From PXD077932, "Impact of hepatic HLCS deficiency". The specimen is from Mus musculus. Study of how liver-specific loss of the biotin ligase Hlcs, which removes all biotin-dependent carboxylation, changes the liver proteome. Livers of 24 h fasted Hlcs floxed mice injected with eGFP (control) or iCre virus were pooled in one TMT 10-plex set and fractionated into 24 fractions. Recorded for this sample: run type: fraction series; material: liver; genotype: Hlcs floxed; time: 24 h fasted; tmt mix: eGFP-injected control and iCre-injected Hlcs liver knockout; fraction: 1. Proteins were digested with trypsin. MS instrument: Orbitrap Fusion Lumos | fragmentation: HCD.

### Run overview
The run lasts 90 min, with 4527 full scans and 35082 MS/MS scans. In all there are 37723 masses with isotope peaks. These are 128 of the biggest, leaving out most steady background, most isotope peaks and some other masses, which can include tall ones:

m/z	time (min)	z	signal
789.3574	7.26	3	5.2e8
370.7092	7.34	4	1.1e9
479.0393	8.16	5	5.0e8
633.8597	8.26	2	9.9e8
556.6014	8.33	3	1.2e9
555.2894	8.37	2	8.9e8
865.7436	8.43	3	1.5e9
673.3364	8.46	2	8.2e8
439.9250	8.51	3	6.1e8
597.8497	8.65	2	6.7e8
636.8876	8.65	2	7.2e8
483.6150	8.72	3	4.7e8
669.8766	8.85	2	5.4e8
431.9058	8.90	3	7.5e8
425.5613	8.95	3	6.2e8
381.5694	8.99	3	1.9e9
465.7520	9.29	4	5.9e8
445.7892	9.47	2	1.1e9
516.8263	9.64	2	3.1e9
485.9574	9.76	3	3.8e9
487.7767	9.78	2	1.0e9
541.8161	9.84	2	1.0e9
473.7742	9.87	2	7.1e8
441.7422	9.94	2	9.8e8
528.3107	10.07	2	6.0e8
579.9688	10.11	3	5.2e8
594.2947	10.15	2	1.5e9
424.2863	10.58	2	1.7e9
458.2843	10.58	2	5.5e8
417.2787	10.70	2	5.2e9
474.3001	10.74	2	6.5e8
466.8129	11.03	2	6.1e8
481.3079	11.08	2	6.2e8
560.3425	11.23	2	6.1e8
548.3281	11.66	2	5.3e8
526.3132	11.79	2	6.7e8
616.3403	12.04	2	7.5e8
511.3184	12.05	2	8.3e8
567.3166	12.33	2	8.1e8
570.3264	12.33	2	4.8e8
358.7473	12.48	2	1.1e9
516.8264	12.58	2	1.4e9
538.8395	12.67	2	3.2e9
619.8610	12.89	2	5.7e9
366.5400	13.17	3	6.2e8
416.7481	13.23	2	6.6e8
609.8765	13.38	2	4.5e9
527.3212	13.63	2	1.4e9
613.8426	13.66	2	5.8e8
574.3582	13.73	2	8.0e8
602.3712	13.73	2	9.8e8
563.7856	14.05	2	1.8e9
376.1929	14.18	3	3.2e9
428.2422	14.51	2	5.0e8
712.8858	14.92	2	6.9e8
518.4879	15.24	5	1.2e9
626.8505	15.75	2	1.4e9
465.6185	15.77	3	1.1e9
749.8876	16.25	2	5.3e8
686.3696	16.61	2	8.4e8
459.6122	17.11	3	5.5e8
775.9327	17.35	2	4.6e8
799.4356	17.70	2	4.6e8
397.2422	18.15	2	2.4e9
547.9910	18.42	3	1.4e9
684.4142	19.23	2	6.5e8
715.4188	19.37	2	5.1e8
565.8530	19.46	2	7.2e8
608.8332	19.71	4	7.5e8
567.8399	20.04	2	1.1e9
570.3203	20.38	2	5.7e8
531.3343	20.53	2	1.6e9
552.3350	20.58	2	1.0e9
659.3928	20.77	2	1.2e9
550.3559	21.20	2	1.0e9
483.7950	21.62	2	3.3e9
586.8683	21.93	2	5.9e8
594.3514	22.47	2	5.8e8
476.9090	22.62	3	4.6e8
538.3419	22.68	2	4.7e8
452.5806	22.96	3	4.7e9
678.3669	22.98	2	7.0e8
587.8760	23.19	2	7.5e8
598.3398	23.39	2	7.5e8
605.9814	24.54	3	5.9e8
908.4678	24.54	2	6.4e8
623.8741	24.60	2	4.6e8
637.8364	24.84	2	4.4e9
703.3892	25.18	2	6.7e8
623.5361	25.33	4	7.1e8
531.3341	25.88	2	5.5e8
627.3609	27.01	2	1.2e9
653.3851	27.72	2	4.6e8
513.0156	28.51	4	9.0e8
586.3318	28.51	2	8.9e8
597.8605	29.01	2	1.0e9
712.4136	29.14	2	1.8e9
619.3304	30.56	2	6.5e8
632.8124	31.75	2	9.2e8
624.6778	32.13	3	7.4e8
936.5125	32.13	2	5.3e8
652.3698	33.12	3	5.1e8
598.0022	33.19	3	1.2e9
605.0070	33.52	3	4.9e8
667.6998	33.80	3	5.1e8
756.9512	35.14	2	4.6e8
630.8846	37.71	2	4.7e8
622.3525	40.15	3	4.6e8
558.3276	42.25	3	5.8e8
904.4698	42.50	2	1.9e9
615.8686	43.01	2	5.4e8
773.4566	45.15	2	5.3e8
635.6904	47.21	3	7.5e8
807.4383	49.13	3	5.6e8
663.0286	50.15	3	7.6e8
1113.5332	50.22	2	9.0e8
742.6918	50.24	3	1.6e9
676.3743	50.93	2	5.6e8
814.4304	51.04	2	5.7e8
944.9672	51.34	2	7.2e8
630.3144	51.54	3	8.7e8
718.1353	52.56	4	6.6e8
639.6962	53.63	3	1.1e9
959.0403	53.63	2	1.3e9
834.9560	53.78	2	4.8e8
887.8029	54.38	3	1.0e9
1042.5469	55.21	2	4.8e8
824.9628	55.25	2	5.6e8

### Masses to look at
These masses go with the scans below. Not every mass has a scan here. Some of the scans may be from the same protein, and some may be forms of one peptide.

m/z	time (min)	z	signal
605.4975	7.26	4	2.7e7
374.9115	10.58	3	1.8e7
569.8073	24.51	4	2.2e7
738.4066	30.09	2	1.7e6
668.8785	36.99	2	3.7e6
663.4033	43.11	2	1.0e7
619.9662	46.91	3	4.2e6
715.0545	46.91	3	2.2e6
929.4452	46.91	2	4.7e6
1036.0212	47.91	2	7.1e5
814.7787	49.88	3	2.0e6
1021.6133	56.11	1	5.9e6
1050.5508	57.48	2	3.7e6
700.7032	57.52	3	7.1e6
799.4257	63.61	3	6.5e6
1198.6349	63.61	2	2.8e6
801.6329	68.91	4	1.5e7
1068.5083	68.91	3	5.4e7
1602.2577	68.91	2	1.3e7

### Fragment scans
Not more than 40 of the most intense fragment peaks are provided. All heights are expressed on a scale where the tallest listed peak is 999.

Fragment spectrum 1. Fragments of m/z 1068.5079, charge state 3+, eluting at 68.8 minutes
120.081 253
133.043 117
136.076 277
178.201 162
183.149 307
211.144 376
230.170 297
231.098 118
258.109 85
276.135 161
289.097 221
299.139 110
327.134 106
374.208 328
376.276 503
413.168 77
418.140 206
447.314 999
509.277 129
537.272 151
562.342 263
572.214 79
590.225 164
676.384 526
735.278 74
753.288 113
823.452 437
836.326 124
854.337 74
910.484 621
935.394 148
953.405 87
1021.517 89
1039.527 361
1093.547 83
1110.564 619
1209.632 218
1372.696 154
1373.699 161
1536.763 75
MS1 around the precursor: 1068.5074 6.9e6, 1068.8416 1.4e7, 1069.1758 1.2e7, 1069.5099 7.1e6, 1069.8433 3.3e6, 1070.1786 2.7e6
Peptide call: TAC[Carbamidomethyl]QEYTVTEFQPLYYVAESFNDAK[TMT6plex] (confidence 99%)
Protein: Phenylalanine-4-hydroxylase (Pah, P16331)
Ion assignments: 120.081: F immonium, 133.043: C(cam) immonium, 136.076: Y immonium, 183.149: internal-PL-CO, 211.144: internal-PL, 230.170: cleaved tag, 231.098: internal-TE, 258.109: internal-QE, 276.135: internal-FQ, 289.097: internal-C[Carbamidomethyl]Q, 299.139: internal-YY-CO, 327.134: internal-YY, 374.208: internal-PLY, 376.276: y1, 418.140: internal-C[Carbamidomethyl]QE, 447.314: y2, 537.272: internal-PLYY, 562.342: y3, 572.214: b5-H2O, 590.225: b5, 676.384: y4, 735.278: b6-H2O, 753.288: b6, 823.452: y5, 836.326: b7-H2O, 854.337: b7, 910.484: y6, 935.394: b8-H2O, 953.405: b8, 1021.517: y7-H2O, 1039.527: y7, 1093.547: y8-NH3, 1110.564: y8, 1209.632: y9, 1372.696: y10, 1373.699: y10 M+1

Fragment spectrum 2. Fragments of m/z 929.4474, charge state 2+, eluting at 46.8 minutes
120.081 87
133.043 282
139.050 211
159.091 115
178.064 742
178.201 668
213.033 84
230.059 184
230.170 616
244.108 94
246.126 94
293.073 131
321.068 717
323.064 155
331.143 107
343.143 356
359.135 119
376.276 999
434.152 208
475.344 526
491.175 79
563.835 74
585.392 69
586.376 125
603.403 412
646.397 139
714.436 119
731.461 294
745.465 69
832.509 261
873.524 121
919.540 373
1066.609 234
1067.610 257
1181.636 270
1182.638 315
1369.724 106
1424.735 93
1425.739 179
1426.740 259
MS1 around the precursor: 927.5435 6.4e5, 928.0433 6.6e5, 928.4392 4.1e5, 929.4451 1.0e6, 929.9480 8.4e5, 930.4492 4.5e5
Peptide call: C[Carbamidomethyl]C[Carbamidomethyl]LGWDFSTQQVK[TMT6plex] (confidence 99%)
Protein: Xylulose kinase (Xylb, Q3TNA1)
Ion assignments: 120.081: F immonium, 133.043: a1, 159.091: W immonium, 230.170: cleaved tag, 244.108: internal-GW, 293.073: a2, 321.068: b2, 331.143: internal-C[Carbamidomethyl]LG, 359.135: internal-GWD, 376.276: y1, 434.152: b3, 475.344: y2, 491.175: b4, 585.392: y3-H2O, 586.376: y3-NH3, 603.403: y3, 714.436: y4-NH3, 731.461: y4, 832.509: y5, 919.540: y6, 1066.609: y7, 1067.610: y7 M+1, 1181.636: y8, 1182.638: y8 M+1, 1424.735: y10

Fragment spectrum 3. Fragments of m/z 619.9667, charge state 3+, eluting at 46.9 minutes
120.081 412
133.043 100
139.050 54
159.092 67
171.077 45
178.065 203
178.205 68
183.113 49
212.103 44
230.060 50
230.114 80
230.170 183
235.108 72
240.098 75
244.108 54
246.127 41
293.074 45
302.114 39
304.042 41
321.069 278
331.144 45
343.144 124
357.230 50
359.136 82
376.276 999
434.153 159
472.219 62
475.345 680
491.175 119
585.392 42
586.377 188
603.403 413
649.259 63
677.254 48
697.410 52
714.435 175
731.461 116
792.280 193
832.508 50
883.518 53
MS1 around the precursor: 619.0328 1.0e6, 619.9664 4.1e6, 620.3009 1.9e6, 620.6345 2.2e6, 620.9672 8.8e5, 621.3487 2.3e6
The same neutral mass as scan 2, in a different charge state and at about the same time. Shared peaks include scan 2's b2, b3, b4, y1, y2, y3, y4 and y5.
Peptide call: C[Carbamidomethyl]C[Carbamidomethyl]LGWDFSTQQVK[TMT6plex] (confidence 99%)
Protein: Xylulose kinase (Xylb, Q3TNA1)
Ion assignments: 120.081: F immonium, 133.043: a1, 159.092: W immonium, 212.103: internal-TQ-H2O, 230.114: internal-TQ, 230.170: cleaved tag, 235.108: internal-FS, 244.108: internal-GW, 293.074: a2, 302.114: internal-WD, 321.069: b2, 331.144: internal-C[Carbamidomethyl]LG, 359.136: internal-GWD, 376.276: y1, 434.153: b3, 472.219: internal-LGWD, 475.345: y2, 491.175: b4, 585.392: y3-H2O, 586.377: y3-NH3, 603.403: y3, 649.259: a5, 677.254: b5, 714.435: y4-NH3, 731.461: y4, 792.280: b6, 832.508: y5

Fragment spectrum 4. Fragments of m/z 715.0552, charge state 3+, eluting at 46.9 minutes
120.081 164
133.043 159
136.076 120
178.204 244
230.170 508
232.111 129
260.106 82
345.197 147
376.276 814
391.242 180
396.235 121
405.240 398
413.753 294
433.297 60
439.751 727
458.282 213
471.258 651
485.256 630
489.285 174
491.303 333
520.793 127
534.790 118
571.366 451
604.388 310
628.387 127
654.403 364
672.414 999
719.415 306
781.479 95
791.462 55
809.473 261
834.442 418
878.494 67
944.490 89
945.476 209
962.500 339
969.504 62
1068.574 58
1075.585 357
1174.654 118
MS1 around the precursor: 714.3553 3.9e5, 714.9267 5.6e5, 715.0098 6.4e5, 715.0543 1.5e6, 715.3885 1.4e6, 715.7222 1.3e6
Peptide call: [TMT6plex]-DLLTHC[Carbamidomethyl]VIQDDLDK[TMT6plex] (confidence 99%)
Protein: Acyl-coenzyme A thioesterase 11 (Acot11, Q8VHQ9)
Ion assignments: 133.043: C(cam) immonium, 230.170: cleaved tag, 232.111: internal-C[Carbamidomethyl]V-CO, 260.106: internal-C[Carbamidomethyl]V, 345.197: b1, 376.276: y1, 396.235: b5-H2O^2, 405.240: b5^2, 458.282: b2, 485.256: b6^2, 491.303: y2, 534.790: b7^2, 571.366: b3, 604.388: y3, 654.403: b4-H2O, 672.414: b4, 719.415: y4, 781.479: a5, 791.462: b5-H2O, 809.473: b5, 834.442: y5, 944.490: y6-H2O, 945.476: y6-NH3, 962.500: y6, 969.504: b6, 1068.574: b7, 1075.585: y7, 1174.654: y8

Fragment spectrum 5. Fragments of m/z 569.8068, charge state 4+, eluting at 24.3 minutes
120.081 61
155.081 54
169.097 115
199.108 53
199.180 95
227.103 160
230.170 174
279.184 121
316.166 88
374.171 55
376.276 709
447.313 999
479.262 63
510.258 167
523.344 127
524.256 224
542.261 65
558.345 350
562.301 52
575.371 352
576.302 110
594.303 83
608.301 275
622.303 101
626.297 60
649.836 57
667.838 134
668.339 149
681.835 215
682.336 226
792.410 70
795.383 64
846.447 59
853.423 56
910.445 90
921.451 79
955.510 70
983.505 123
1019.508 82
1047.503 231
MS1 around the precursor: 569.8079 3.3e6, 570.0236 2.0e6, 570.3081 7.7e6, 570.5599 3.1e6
Peptide call: LIDHM[Oxidation]VQGHPAFPELQAK[TMT6plex] (confidence 99%)
Protein: FGGY carbohydrate kinase domain-containing protein (Fggy, A2AJL3)
Ion assignments: 120.081: F immonium, 169.097: internal-PA, 199.108: internal-PE-CO, 199.180: a2, 227.103: internal-PE, 230.170: cleaved tag, 316.166: internal-PAF, 374.171: internal-FPE, 376.276: y1, 447.313: y2, 479.262: b4, 524.256: b9^2, 542.261: internal-PAFPE, 558.345: y3-NH3, 562.301: b5-CH4SO, 575.371: y3, 608.301: b11^2, 626.297: b5, 681.835: b12^2, 682.336: b12^2 M+1, 846.447: b8-CH4SO, 853.423: b7, 910.445: b8, 983.505: b9-CH4SO, 1019.508: a9, 1047.503: b9

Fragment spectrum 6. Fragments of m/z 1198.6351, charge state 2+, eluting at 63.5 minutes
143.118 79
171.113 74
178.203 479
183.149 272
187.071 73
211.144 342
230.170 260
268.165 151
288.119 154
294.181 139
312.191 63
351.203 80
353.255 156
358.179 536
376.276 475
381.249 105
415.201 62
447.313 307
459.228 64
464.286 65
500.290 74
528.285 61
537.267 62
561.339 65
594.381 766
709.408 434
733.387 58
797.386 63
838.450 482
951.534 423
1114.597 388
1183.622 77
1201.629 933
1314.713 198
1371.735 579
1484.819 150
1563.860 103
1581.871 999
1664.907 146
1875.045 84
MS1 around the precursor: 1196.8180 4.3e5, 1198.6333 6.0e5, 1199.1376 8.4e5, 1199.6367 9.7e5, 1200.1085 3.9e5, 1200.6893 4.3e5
Peptide call: GIGETPIM[Oxidation]PLGISYIEDFAK[TMT6plex] (confidence 99%)
Protein: Solute carrier organic anion transporter family member 1A1 (Slco1a1, Q9QXZ6) (or a close relative)
Ion assignments: 143.118: a2, 171.113: b2, 183.149: internal-PI-CO, 187.071: internal-GE, 211.144: internal-PI, 230.170: cleaved tag, 268.165: internal-PLG, 288.119: internal-GET, 294.181: internal-TPI-H2O, 312.191: internal-TPI, 358.179: internal-PIM[Oxidation], 376.276: y1, 381.249: internal-PLGI, 415.201: internal-M[Oxidation]PLG, 447.313: y2, 459.228: internal-TPIM[Oxidation], 537.267: b6-H2O, 594.381: y3, 709.408: y4, 797.386: b8-H2O, 838.450: y5, 951.534: y6, 1114.597: y7, 1183.622: y8-H2O, 1201.629: y8, 1314.713: y9, 1371.735: y10, 1484.819: y11, 1563.860: y12-H2O, 1581.871: y12, 1664.907: y13-CH4SO, 1875.045: y15-CH4SO

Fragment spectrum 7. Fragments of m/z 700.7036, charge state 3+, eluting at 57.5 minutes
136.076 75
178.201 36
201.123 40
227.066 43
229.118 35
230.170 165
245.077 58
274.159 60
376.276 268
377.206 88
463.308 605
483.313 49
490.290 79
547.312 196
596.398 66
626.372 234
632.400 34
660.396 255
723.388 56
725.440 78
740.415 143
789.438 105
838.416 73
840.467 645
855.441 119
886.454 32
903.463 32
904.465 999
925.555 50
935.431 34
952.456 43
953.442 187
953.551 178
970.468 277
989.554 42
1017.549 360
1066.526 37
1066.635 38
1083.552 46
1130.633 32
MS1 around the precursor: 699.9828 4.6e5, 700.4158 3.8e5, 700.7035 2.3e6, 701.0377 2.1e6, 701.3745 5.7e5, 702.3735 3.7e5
Peptide call: [TMT6plex]-M[Oxidation]IGLEDLIDDNYSK[TMT6plex] (confidence 99%)
Protein: FGGY carbohydrate kinase domain-containing protein (Fggy, A2AJL3)
Ion assignments: 136.076: Y immonium, 201.123: internal-DL-CO, 227.066: internal-ED-H2O, 229.118: internal-DL, 230.170: cleaved tag, 245.077: internal-ED, 376.276: y1, 377.206: b1, 463.308: y2, 483.313: b3-CH4SO, 490.290: b2, 547.312: b3, 596.398: b4-CH4SO, 626.372: y3, 632.400: a4, 660.396: b4, 723.388: y4-NH3, 725.440: b5-CH4SO, 740.415: y4, 789.438: b5, 838.416: y5-NH3, 840.467: b6-CH4SO, 855.441: y5, 886.454: b6-H2O, 904.465: b6, 952.456: y6-H2O, 953.442: y6-NH3, 953.551: b7-CH4SO, 970.468: y6, 989.554: a7, 1017.549: b7, 1066.526: y7-NH3, 1066.635: b8-CH4SO, 1083.552: y7, 1130.633: b8

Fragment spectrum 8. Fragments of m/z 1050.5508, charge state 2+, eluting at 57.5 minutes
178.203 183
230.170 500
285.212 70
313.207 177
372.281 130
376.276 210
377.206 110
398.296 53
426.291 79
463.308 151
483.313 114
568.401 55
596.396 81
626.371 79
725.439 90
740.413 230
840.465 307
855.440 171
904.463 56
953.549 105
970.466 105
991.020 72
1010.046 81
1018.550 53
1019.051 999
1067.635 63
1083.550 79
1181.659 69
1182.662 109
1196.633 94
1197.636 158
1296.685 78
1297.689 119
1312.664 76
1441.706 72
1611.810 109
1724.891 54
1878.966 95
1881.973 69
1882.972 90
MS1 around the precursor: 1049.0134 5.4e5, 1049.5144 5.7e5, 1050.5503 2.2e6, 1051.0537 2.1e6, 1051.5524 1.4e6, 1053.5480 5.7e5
Same neutral mass as scan 7, at another charge and at about the same time. Shared peaks include scan 7's b6, y1, y2, y3, y4, y5, y6 and y7.
Peptide call: [TMT6plex]-M[Oxidation]IGLEDLIDDNYSK[TMT6plex] (confidence 99%)
Protein: FGGY carbohydrate kinase domain-containing protein (Fggy, A2AJL3)
Ion assignments: 230.170: cleaved tag, 376.276: y1, 377.206: b1, 426.291: b2-CH4SO, 463.308: y2, 483.313: b3-CH4SO, 596.396: b4-CH4SO, 626.371: y3, 725.439: b5-CH4SO, 740.413: y4, 840.465: b6-CH4SO, 855.440: y5, 904.463: b6, 953.549: b7-CH4SO, 970.466: y6, 1018.550: parent-CH4SO^2, 1083.550: y7, 1181.659: b9-CH4SO, 1196.633: y8, 1296.685: b10-CH4SO, 1297.689: b10-CH4SO M+1

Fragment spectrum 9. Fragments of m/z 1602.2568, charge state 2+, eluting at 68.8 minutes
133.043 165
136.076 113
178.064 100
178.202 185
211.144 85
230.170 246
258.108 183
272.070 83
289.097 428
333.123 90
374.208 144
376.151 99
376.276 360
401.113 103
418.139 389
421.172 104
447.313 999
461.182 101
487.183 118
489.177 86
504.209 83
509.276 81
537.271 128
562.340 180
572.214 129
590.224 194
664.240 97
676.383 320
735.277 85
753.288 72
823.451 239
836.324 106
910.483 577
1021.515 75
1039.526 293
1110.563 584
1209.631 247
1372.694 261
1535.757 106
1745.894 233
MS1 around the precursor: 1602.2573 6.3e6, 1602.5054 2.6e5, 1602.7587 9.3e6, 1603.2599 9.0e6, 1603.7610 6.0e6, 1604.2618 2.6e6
The same neutral mass as scan 1, in a different charge state and at about the same time. Shared peaks include that scan's y3, y4, y5, y6, y7, y8, y9 and y10.
Peptide call: TAC[Carbamidomethyl]QEYTVTEFQPLYYVAESFNDAK[TMT6plex] (confidence 99%)
Protein: Phenylalanine-4-hydroxylase (Pah, P16331)
Ion assignments: 133.043: C(cam) immonium, 136.076: Y immonium, 211.144: internal-PL, 230.170: cleaved tag, 258.108: internal-QE, 289.097: internal-C[Carbamidomethyl]Q, 333.123: b3, 374.208: internal-PLY, 376.276: y1, 418.139: internal-C[Carbamidomethyl]QE, 421.172: internal-QEY, 447.313: y2, 461.182: b4, 489.177: internal-AC[Carbamidomethyl]QE, 537.271: internal-PLYY, 562.340: y3, 572.214: b5-H2O, 590.224: b5, 676.383: y4, 735.277: b6-H2O, 753.288: b6, 823.451: y5, 836.324: b7-H2O, 910.483: y6, 1021.515: y7-H2O, 1039.526: y7, 1110.563: y8, 1209.631: y9, 1372.694: y10, 1535.757: y11, 1745.894: y13

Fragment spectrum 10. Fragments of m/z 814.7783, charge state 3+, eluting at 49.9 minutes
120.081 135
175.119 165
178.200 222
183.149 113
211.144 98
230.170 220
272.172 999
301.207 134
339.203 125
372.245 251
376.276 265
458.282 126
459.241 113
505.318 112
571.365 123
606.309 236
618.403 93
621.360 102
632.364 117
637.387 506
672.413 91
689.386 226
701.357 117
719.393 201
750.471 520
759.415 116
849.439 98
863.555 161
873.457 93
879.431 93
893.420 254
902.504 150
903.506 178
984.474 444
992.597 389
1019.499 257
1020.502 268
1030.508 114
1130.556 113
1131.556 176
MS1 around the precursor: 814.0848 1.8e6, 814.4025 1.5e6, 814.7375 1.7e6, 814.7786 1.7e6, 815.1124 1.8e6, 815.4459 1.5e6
Peptide call: [TMT6plex]-AAPPALLEPLQQPADVSQDPR (confidence 99%)
Protein: Mediator of RNA polymerase II transcription subunit 25 (Med25, Q8VCB2)
Ion assignments: 175.119: y1, 183.149: internal-PL-CO, 211.144: internal-PL, 230.170: cleaved tag, 272.172: y2, 301.207: b1, 339.203: internal-PLQ, 372.245: b2, 621.360: internal-PPALLE, 637.387: b5, 701.357: y6, 750.471: b6, 863.555: b7, 984.474: y9, 992.597: b8
Likely co-fragmented peptide: [TMT6plex]-GGDFLEGNIITGAQM[Oxidation]SQVNSR/3 at m/z 813.74, with 459.241: b3, 606.309: b4, 719.393: b5, 1019.499: b8

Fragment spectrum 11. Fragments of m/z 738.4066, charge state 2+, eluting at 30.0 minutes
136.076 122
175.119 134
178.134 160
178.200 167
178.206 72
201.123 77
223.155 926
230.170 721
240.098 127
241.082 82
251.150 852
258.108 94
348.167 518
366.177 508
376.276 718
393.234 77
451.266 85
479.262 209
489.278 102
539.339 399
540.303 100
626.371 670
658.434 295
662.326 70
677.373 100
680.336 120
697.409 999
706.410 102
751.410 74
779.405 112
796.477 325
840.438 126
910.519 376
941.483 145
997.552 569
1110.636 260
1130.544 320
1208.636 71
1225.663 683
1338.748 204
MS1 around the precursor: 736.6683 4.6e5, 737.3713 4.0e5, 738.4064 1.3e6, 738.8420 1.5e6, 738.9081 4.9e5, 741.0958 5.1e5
Peptide call: HLDLSNVASYK[TMT6plex] (confidence 99%)
Protein: Protein kinase C and casein kinase substrate in neurons protein 2 (Pacsin2, Q9WVE8)
Ion assignments: 136.076: Y immonium, 201.123: internal-LS, 223.155: a2, 230.170: cleaved tag, 251.150: b2, 348.167: b3-H2O, 366.177: b3, 376.276: y1, 451.266: a4, 479.262: b4, 539.339: y2, 626.371: y3, 662.326: b6-H2O, 680.336: b6, 697.409: y4, 751.410: a7, 779.405: b7, 796.477: y5, 910.519: y6, 997.552: y7, 1110.636: y8, 1208.636: y9-NH3, 1225.663: y9, 1338.748: y10

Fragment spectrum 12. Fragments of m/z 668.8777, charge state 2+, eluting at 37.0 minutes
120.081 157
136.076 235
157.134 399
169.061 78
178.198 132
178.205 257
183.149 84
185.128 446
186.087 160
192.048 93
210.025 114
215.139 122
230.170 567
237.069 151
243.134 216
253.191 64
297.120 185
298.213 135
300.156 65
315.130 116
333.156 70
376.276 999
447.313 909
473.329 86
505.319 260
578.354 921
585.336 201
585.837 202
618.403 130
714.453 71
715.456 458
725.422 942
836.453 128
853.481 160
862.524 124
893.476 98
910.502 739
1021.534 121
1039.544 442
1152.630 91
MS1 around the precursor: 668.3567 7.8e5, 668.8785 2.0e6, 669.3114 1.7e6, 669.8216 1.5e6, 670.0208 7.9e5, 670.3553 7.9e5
Peptide call: ALIEGQFMAK[TMT6plex] (confidence 99%)
Protein: Xylulose kinase (Xylb, Q3TNA1)
Ion assignments: 120.081: F immonium, 157.134: a2, 185.128: b2, 186.087: internal-GQ, 215.139: internal-IE-CO, 230.170: cleaved tag, 243.134: internal-IE, 297.120: internal-EGQ-H2O, 298.213: b3, 300.156: internal-IEG, 315.130: internal-EGQ, 333.156: internal-GQF, 376.276: y1, 447.313: y2, 578.354: y3, 725.422: y4, 836.453: y5-NH3, 853.481: y5, 893.476: y6-NH3, 910.502: y6, 1021.534: y7-H2O, 1039.544: y7, 1152.630: y8

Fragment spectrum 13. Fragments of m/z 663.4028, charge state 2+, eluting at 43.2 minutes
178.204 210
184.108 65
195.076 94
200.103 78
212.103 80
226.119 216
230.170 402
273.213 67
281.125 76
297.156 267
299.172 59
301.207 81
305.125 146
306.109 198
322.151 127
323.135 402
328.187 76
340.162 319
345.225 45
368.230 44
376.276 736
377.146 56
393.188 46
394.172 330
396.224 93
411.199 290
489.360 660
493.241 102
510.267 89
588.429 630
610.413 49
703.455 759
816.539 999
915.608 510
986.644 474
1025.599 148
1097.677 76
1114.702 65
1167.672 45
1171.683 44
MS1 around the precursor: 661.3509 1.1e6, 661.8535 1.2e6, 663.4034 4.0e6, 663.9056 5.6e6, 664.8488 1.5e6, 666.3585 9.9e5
Peptide call: NPQAVLDVLK[TMT6plex] (confidence 99%)
Protein: Serine/threonine-protein kinase PAK 2 (Pak2, Q8CIN4) (or a close relative)
Ion assignments: 184.108: a2, 195.076: b2-NH3, 200.103: internal-QA, 212.103: b2, 226.119: internal-PQ, 230.170: cleaved tag, 297.156: internal-PQA, 299.172: internal-QAV, 322.151: b3-H2O, 323.135: b3-NH3, 328.187: internal-VLD, 340.162: b3, 376.276: y1, 393.188: b4-H2O, 394.172: b4-NH3, 396.224: internal-PQAV, 411.199: b4, 489.360: y2, 493.241: b5-NH3, 510.267: b5, 588.429: y3, 703.455: y4, 816.539: y5, 915.608: y6, 986.644: y7, 1097.677: y8-NH3, 1114.702: y8

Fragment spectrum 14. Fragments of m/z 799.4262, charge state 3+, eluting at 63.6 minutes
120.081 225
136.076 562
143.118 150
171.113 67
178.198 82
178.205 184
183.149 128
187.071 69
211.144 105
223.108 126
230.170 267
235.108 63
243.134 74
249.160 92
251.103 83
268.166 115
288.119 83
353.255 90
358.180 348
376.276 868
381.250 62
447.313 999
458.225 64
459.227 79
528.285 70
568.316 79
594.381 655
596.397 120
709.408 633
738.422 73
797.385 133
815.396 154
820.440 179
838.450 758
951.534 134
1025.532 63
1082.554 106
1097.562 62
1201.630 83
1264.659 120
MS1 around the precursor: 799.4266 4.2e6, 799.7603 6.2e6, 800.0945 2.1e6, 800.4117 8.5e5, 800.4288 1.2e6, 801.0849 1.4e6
The same neutral mass as scan 6, at another charge and at about the same time. Shared peaks include scan 6's b2, y1, y2, y3, y4, y5, y6 and y8.
Peptide call: GIGETPIM[Oxidation]PLGISYIEDFAK[TMT6plex] (confidence 95%)
Protein: Solute carrier organic anion transporter family member 1A1 (Slco1a1, Q9QXZ6) (or a close relative)
Ion assignments: 120.081: F immonium, 136.076: Y immonium, 143.118: a2, 171.113: b2, 183.149: internal-PI-CO, 187.071: internal-GE, 211.144: internal-PI, 223.108: internal-SY-CO, 230.170: cleaved tag, 243.134: internal-IE, 251.103: internal-SY, 268.166: internal-PLG, 288.119: internal-GET, 358.180: internal-PIM[Oxidation], 376.276: y1, 381.250: internal-PLGI, 447.313: y2, 458.225: b5, 459.227: internal-TPIM[Oxidation], 568.316: internal-PIM[Oxidation]PL, 594.381: y3, 709.408: y4, 797.385: b8-H2O, 815.396: b8, 820.440: y5-H2O, 838.450: y5, 951.534: y6, 1025.532: b10, 1082.554: b11, 1097.562: y7-NH3, 1201.630: y8, 1264.659: b13-H2O

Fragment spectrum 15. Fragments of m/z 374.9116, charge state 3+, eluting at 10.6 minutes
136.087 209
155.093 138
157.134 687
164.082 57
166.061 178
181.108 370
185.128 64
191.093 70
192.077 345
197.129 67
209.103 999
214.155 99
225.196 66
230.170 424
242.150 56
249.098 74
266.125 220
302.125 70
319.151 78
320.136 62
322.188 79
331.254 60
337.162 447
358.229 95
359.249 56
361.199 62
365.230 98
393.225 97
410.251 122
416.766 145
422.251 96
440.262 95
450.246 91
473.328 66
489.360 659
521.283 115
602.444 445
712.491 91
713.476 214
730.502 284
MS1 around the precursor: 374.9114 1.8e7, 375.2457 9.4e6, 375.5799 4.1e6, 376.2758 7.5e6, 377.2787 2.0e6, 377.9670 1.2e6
Peptide call: AIAHQLIK[TMT6plex] (confidence 95%)
Protein: NAD-capped RNA hydrolase NUDT12 (Nudt12, Q9DCN1)
Ion assignments: 157.134: a2, 185.128: b2, 230.170: cleaved tag, 322.188: internal-IAH, 337.162: internal-AHQ, 359.249: y1-NH3, 365.230: a4, 393.225: b4, 450.246: internal-IAHQ, 489.360: y2, 521.283: b5, 602.444: y3, 712.491: y4-H2O, 713.476: y4-NH3, 730.502: y4

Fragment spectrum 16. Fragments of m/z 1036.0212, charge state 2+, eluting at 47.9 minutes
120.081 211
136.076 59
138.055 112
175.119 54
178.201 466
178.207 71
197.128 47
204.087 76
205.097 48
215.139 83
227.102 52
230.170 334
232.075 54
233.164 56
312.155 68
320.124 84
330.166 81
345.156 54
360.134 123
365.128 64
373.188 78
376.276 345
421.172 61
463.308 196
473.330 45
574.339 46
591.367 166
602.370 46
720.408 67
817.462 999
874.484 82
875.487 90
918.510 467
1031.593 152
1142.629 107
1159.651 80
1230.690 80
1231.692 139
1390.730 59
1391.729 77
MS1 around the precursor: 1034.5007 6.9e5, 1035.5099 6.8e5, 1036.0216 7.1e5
Peptide call: LTDFGFC[Carbamidomethyl]AQITPEQSK[TMT6plex] (confidence 99%)
Protein: Serine/threonine-protein kinase PAK 2 (Pak2, Q8CIN4) (or a close relative)
Ion assignments: 120.081: F immonium, 197.128: b2-H2O, 205.097: internal-FG, 215.139: b2, 227.102: internal-PE, 230.170: cleaved tag, 232.075: internal-C[Carbamidomethyl]A, 312.155: b3-H2O, 320.124: internal-DFG, 330.166: b3, 360.134: internal-C[Carbamidomethyl]AQ, 365.128: internal-GFC[Carbamidomethyl], 376.276: y1, 421.172: internal-TDFG, 463.308: y2, 574.339: y3-NH3, 591.367: y3, 720.408: y4, 817.462: y5, 918.510: y6, 1031.593: y7, 1142.629: y8-NH3, 1159.651: y8, 1230.690: y9, 1390.730: y10, 1391.729: y10 M+1

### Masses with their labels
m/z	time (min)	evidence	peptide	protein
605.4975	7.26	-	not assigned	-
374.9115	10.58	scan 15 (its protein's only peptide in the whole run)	AIAHQLIK[TMT6plex]	Nudt12 (rests on one peptide)
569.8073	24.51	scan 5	LIDHM[Oxidation]VQGHPAFPELQAK[TMT6plex]	Fggy
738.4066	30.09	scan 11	HLDLSNVASYK[TMT6plex]	Pacsin2
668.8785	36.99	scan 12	ALIEGQFMAK[TMT6plex]	Xylb
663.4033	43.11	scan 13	NPQAVLDVLK[TMT6plex]	Pak2 (or a close relative)
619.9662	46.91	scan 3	C[Carbamidomethyl]C[Carbamidomethyl]LGWDFSTQQVK[TMT6plex]	Xylb
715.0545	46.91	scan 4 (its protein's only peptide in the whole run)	[TMT6plex]-DLLTHC[Carbamidomethyl]VIQDDLDK[TMT6plex]	Acot11 (rests on one peptide)
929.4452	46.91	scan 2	C[Carbamidomethyl]C[Carbamidomethyl]LGWDFSTQQVK[TMT6plex]	Xylb
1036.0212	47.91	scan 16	LTDFGFC[Carbamidomethyl]AQITPEQSK[TMT6plex]	Pak2 (or a close relative)
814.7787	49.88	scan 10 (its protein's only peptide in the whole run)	[TMT6plex]-AAPPALLEPLQQPADVSQDPR	Med25 (rests on one peptide)
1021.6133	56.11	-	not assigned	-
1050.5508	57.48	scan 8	[TMT6plex]-M[Oxidation]IGLEDLIDDNYSK[TMT6plex]	Fggy
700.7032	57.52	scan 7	[TMT6plex]-M[Oxidation]IGLEDLIDDNYSK[TMT6plex]	Fggy
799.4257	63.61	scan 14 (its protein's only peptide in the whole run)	GIGETPIM[Oxidation]PLGISYIEDFAK[TMT6plex]	Slco1a1 (or a close relative) (rests on one peptide)
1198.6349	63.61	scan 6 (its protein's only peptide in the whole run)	GIGETPIM[Oxidation]PLGISYIEDFAK[TMT6plex]	Slco1a1 (or a close relative) (rests on one peptide)
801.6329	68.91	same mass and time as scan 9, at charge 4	TAC[Carbamidomethyl]QEYTVTEFQPLYYVAESFNDAK[TMT6plex]	Pah
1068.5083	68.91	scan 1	TAC[Carbamidomethyl]QEYTVTEFQPLYYVAESFNDAK[TMT6plex]	Pah
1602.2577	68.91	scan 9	TAC[Carbamidomethyl]QEYTVTEFQPLYYVAESFNDAK[TMT6plex]	Pah

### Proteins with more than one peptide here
- Scans 2, 3 and 12: 2 peptides of Xylulose kinase (Xylb, Q3TNA1). These scans cover residues 24-36 and 425-434 of its 551 residues.
- Scans 5, 7 and 8: 2 peptides of FGGY carbohydrate kinase domain-containing protein (Fggy, A2AJL3). These scans cover residues 210-223 and 338-355 of its 552 residues.
- Scans 13 and 16: 2 peptides of Serine/threonine-protein kinase PAK 2 (Pak2, Q8CIN4). These scans cover residues 119-128 and 384-399 of its 524 residues. Each could also come from a close relative.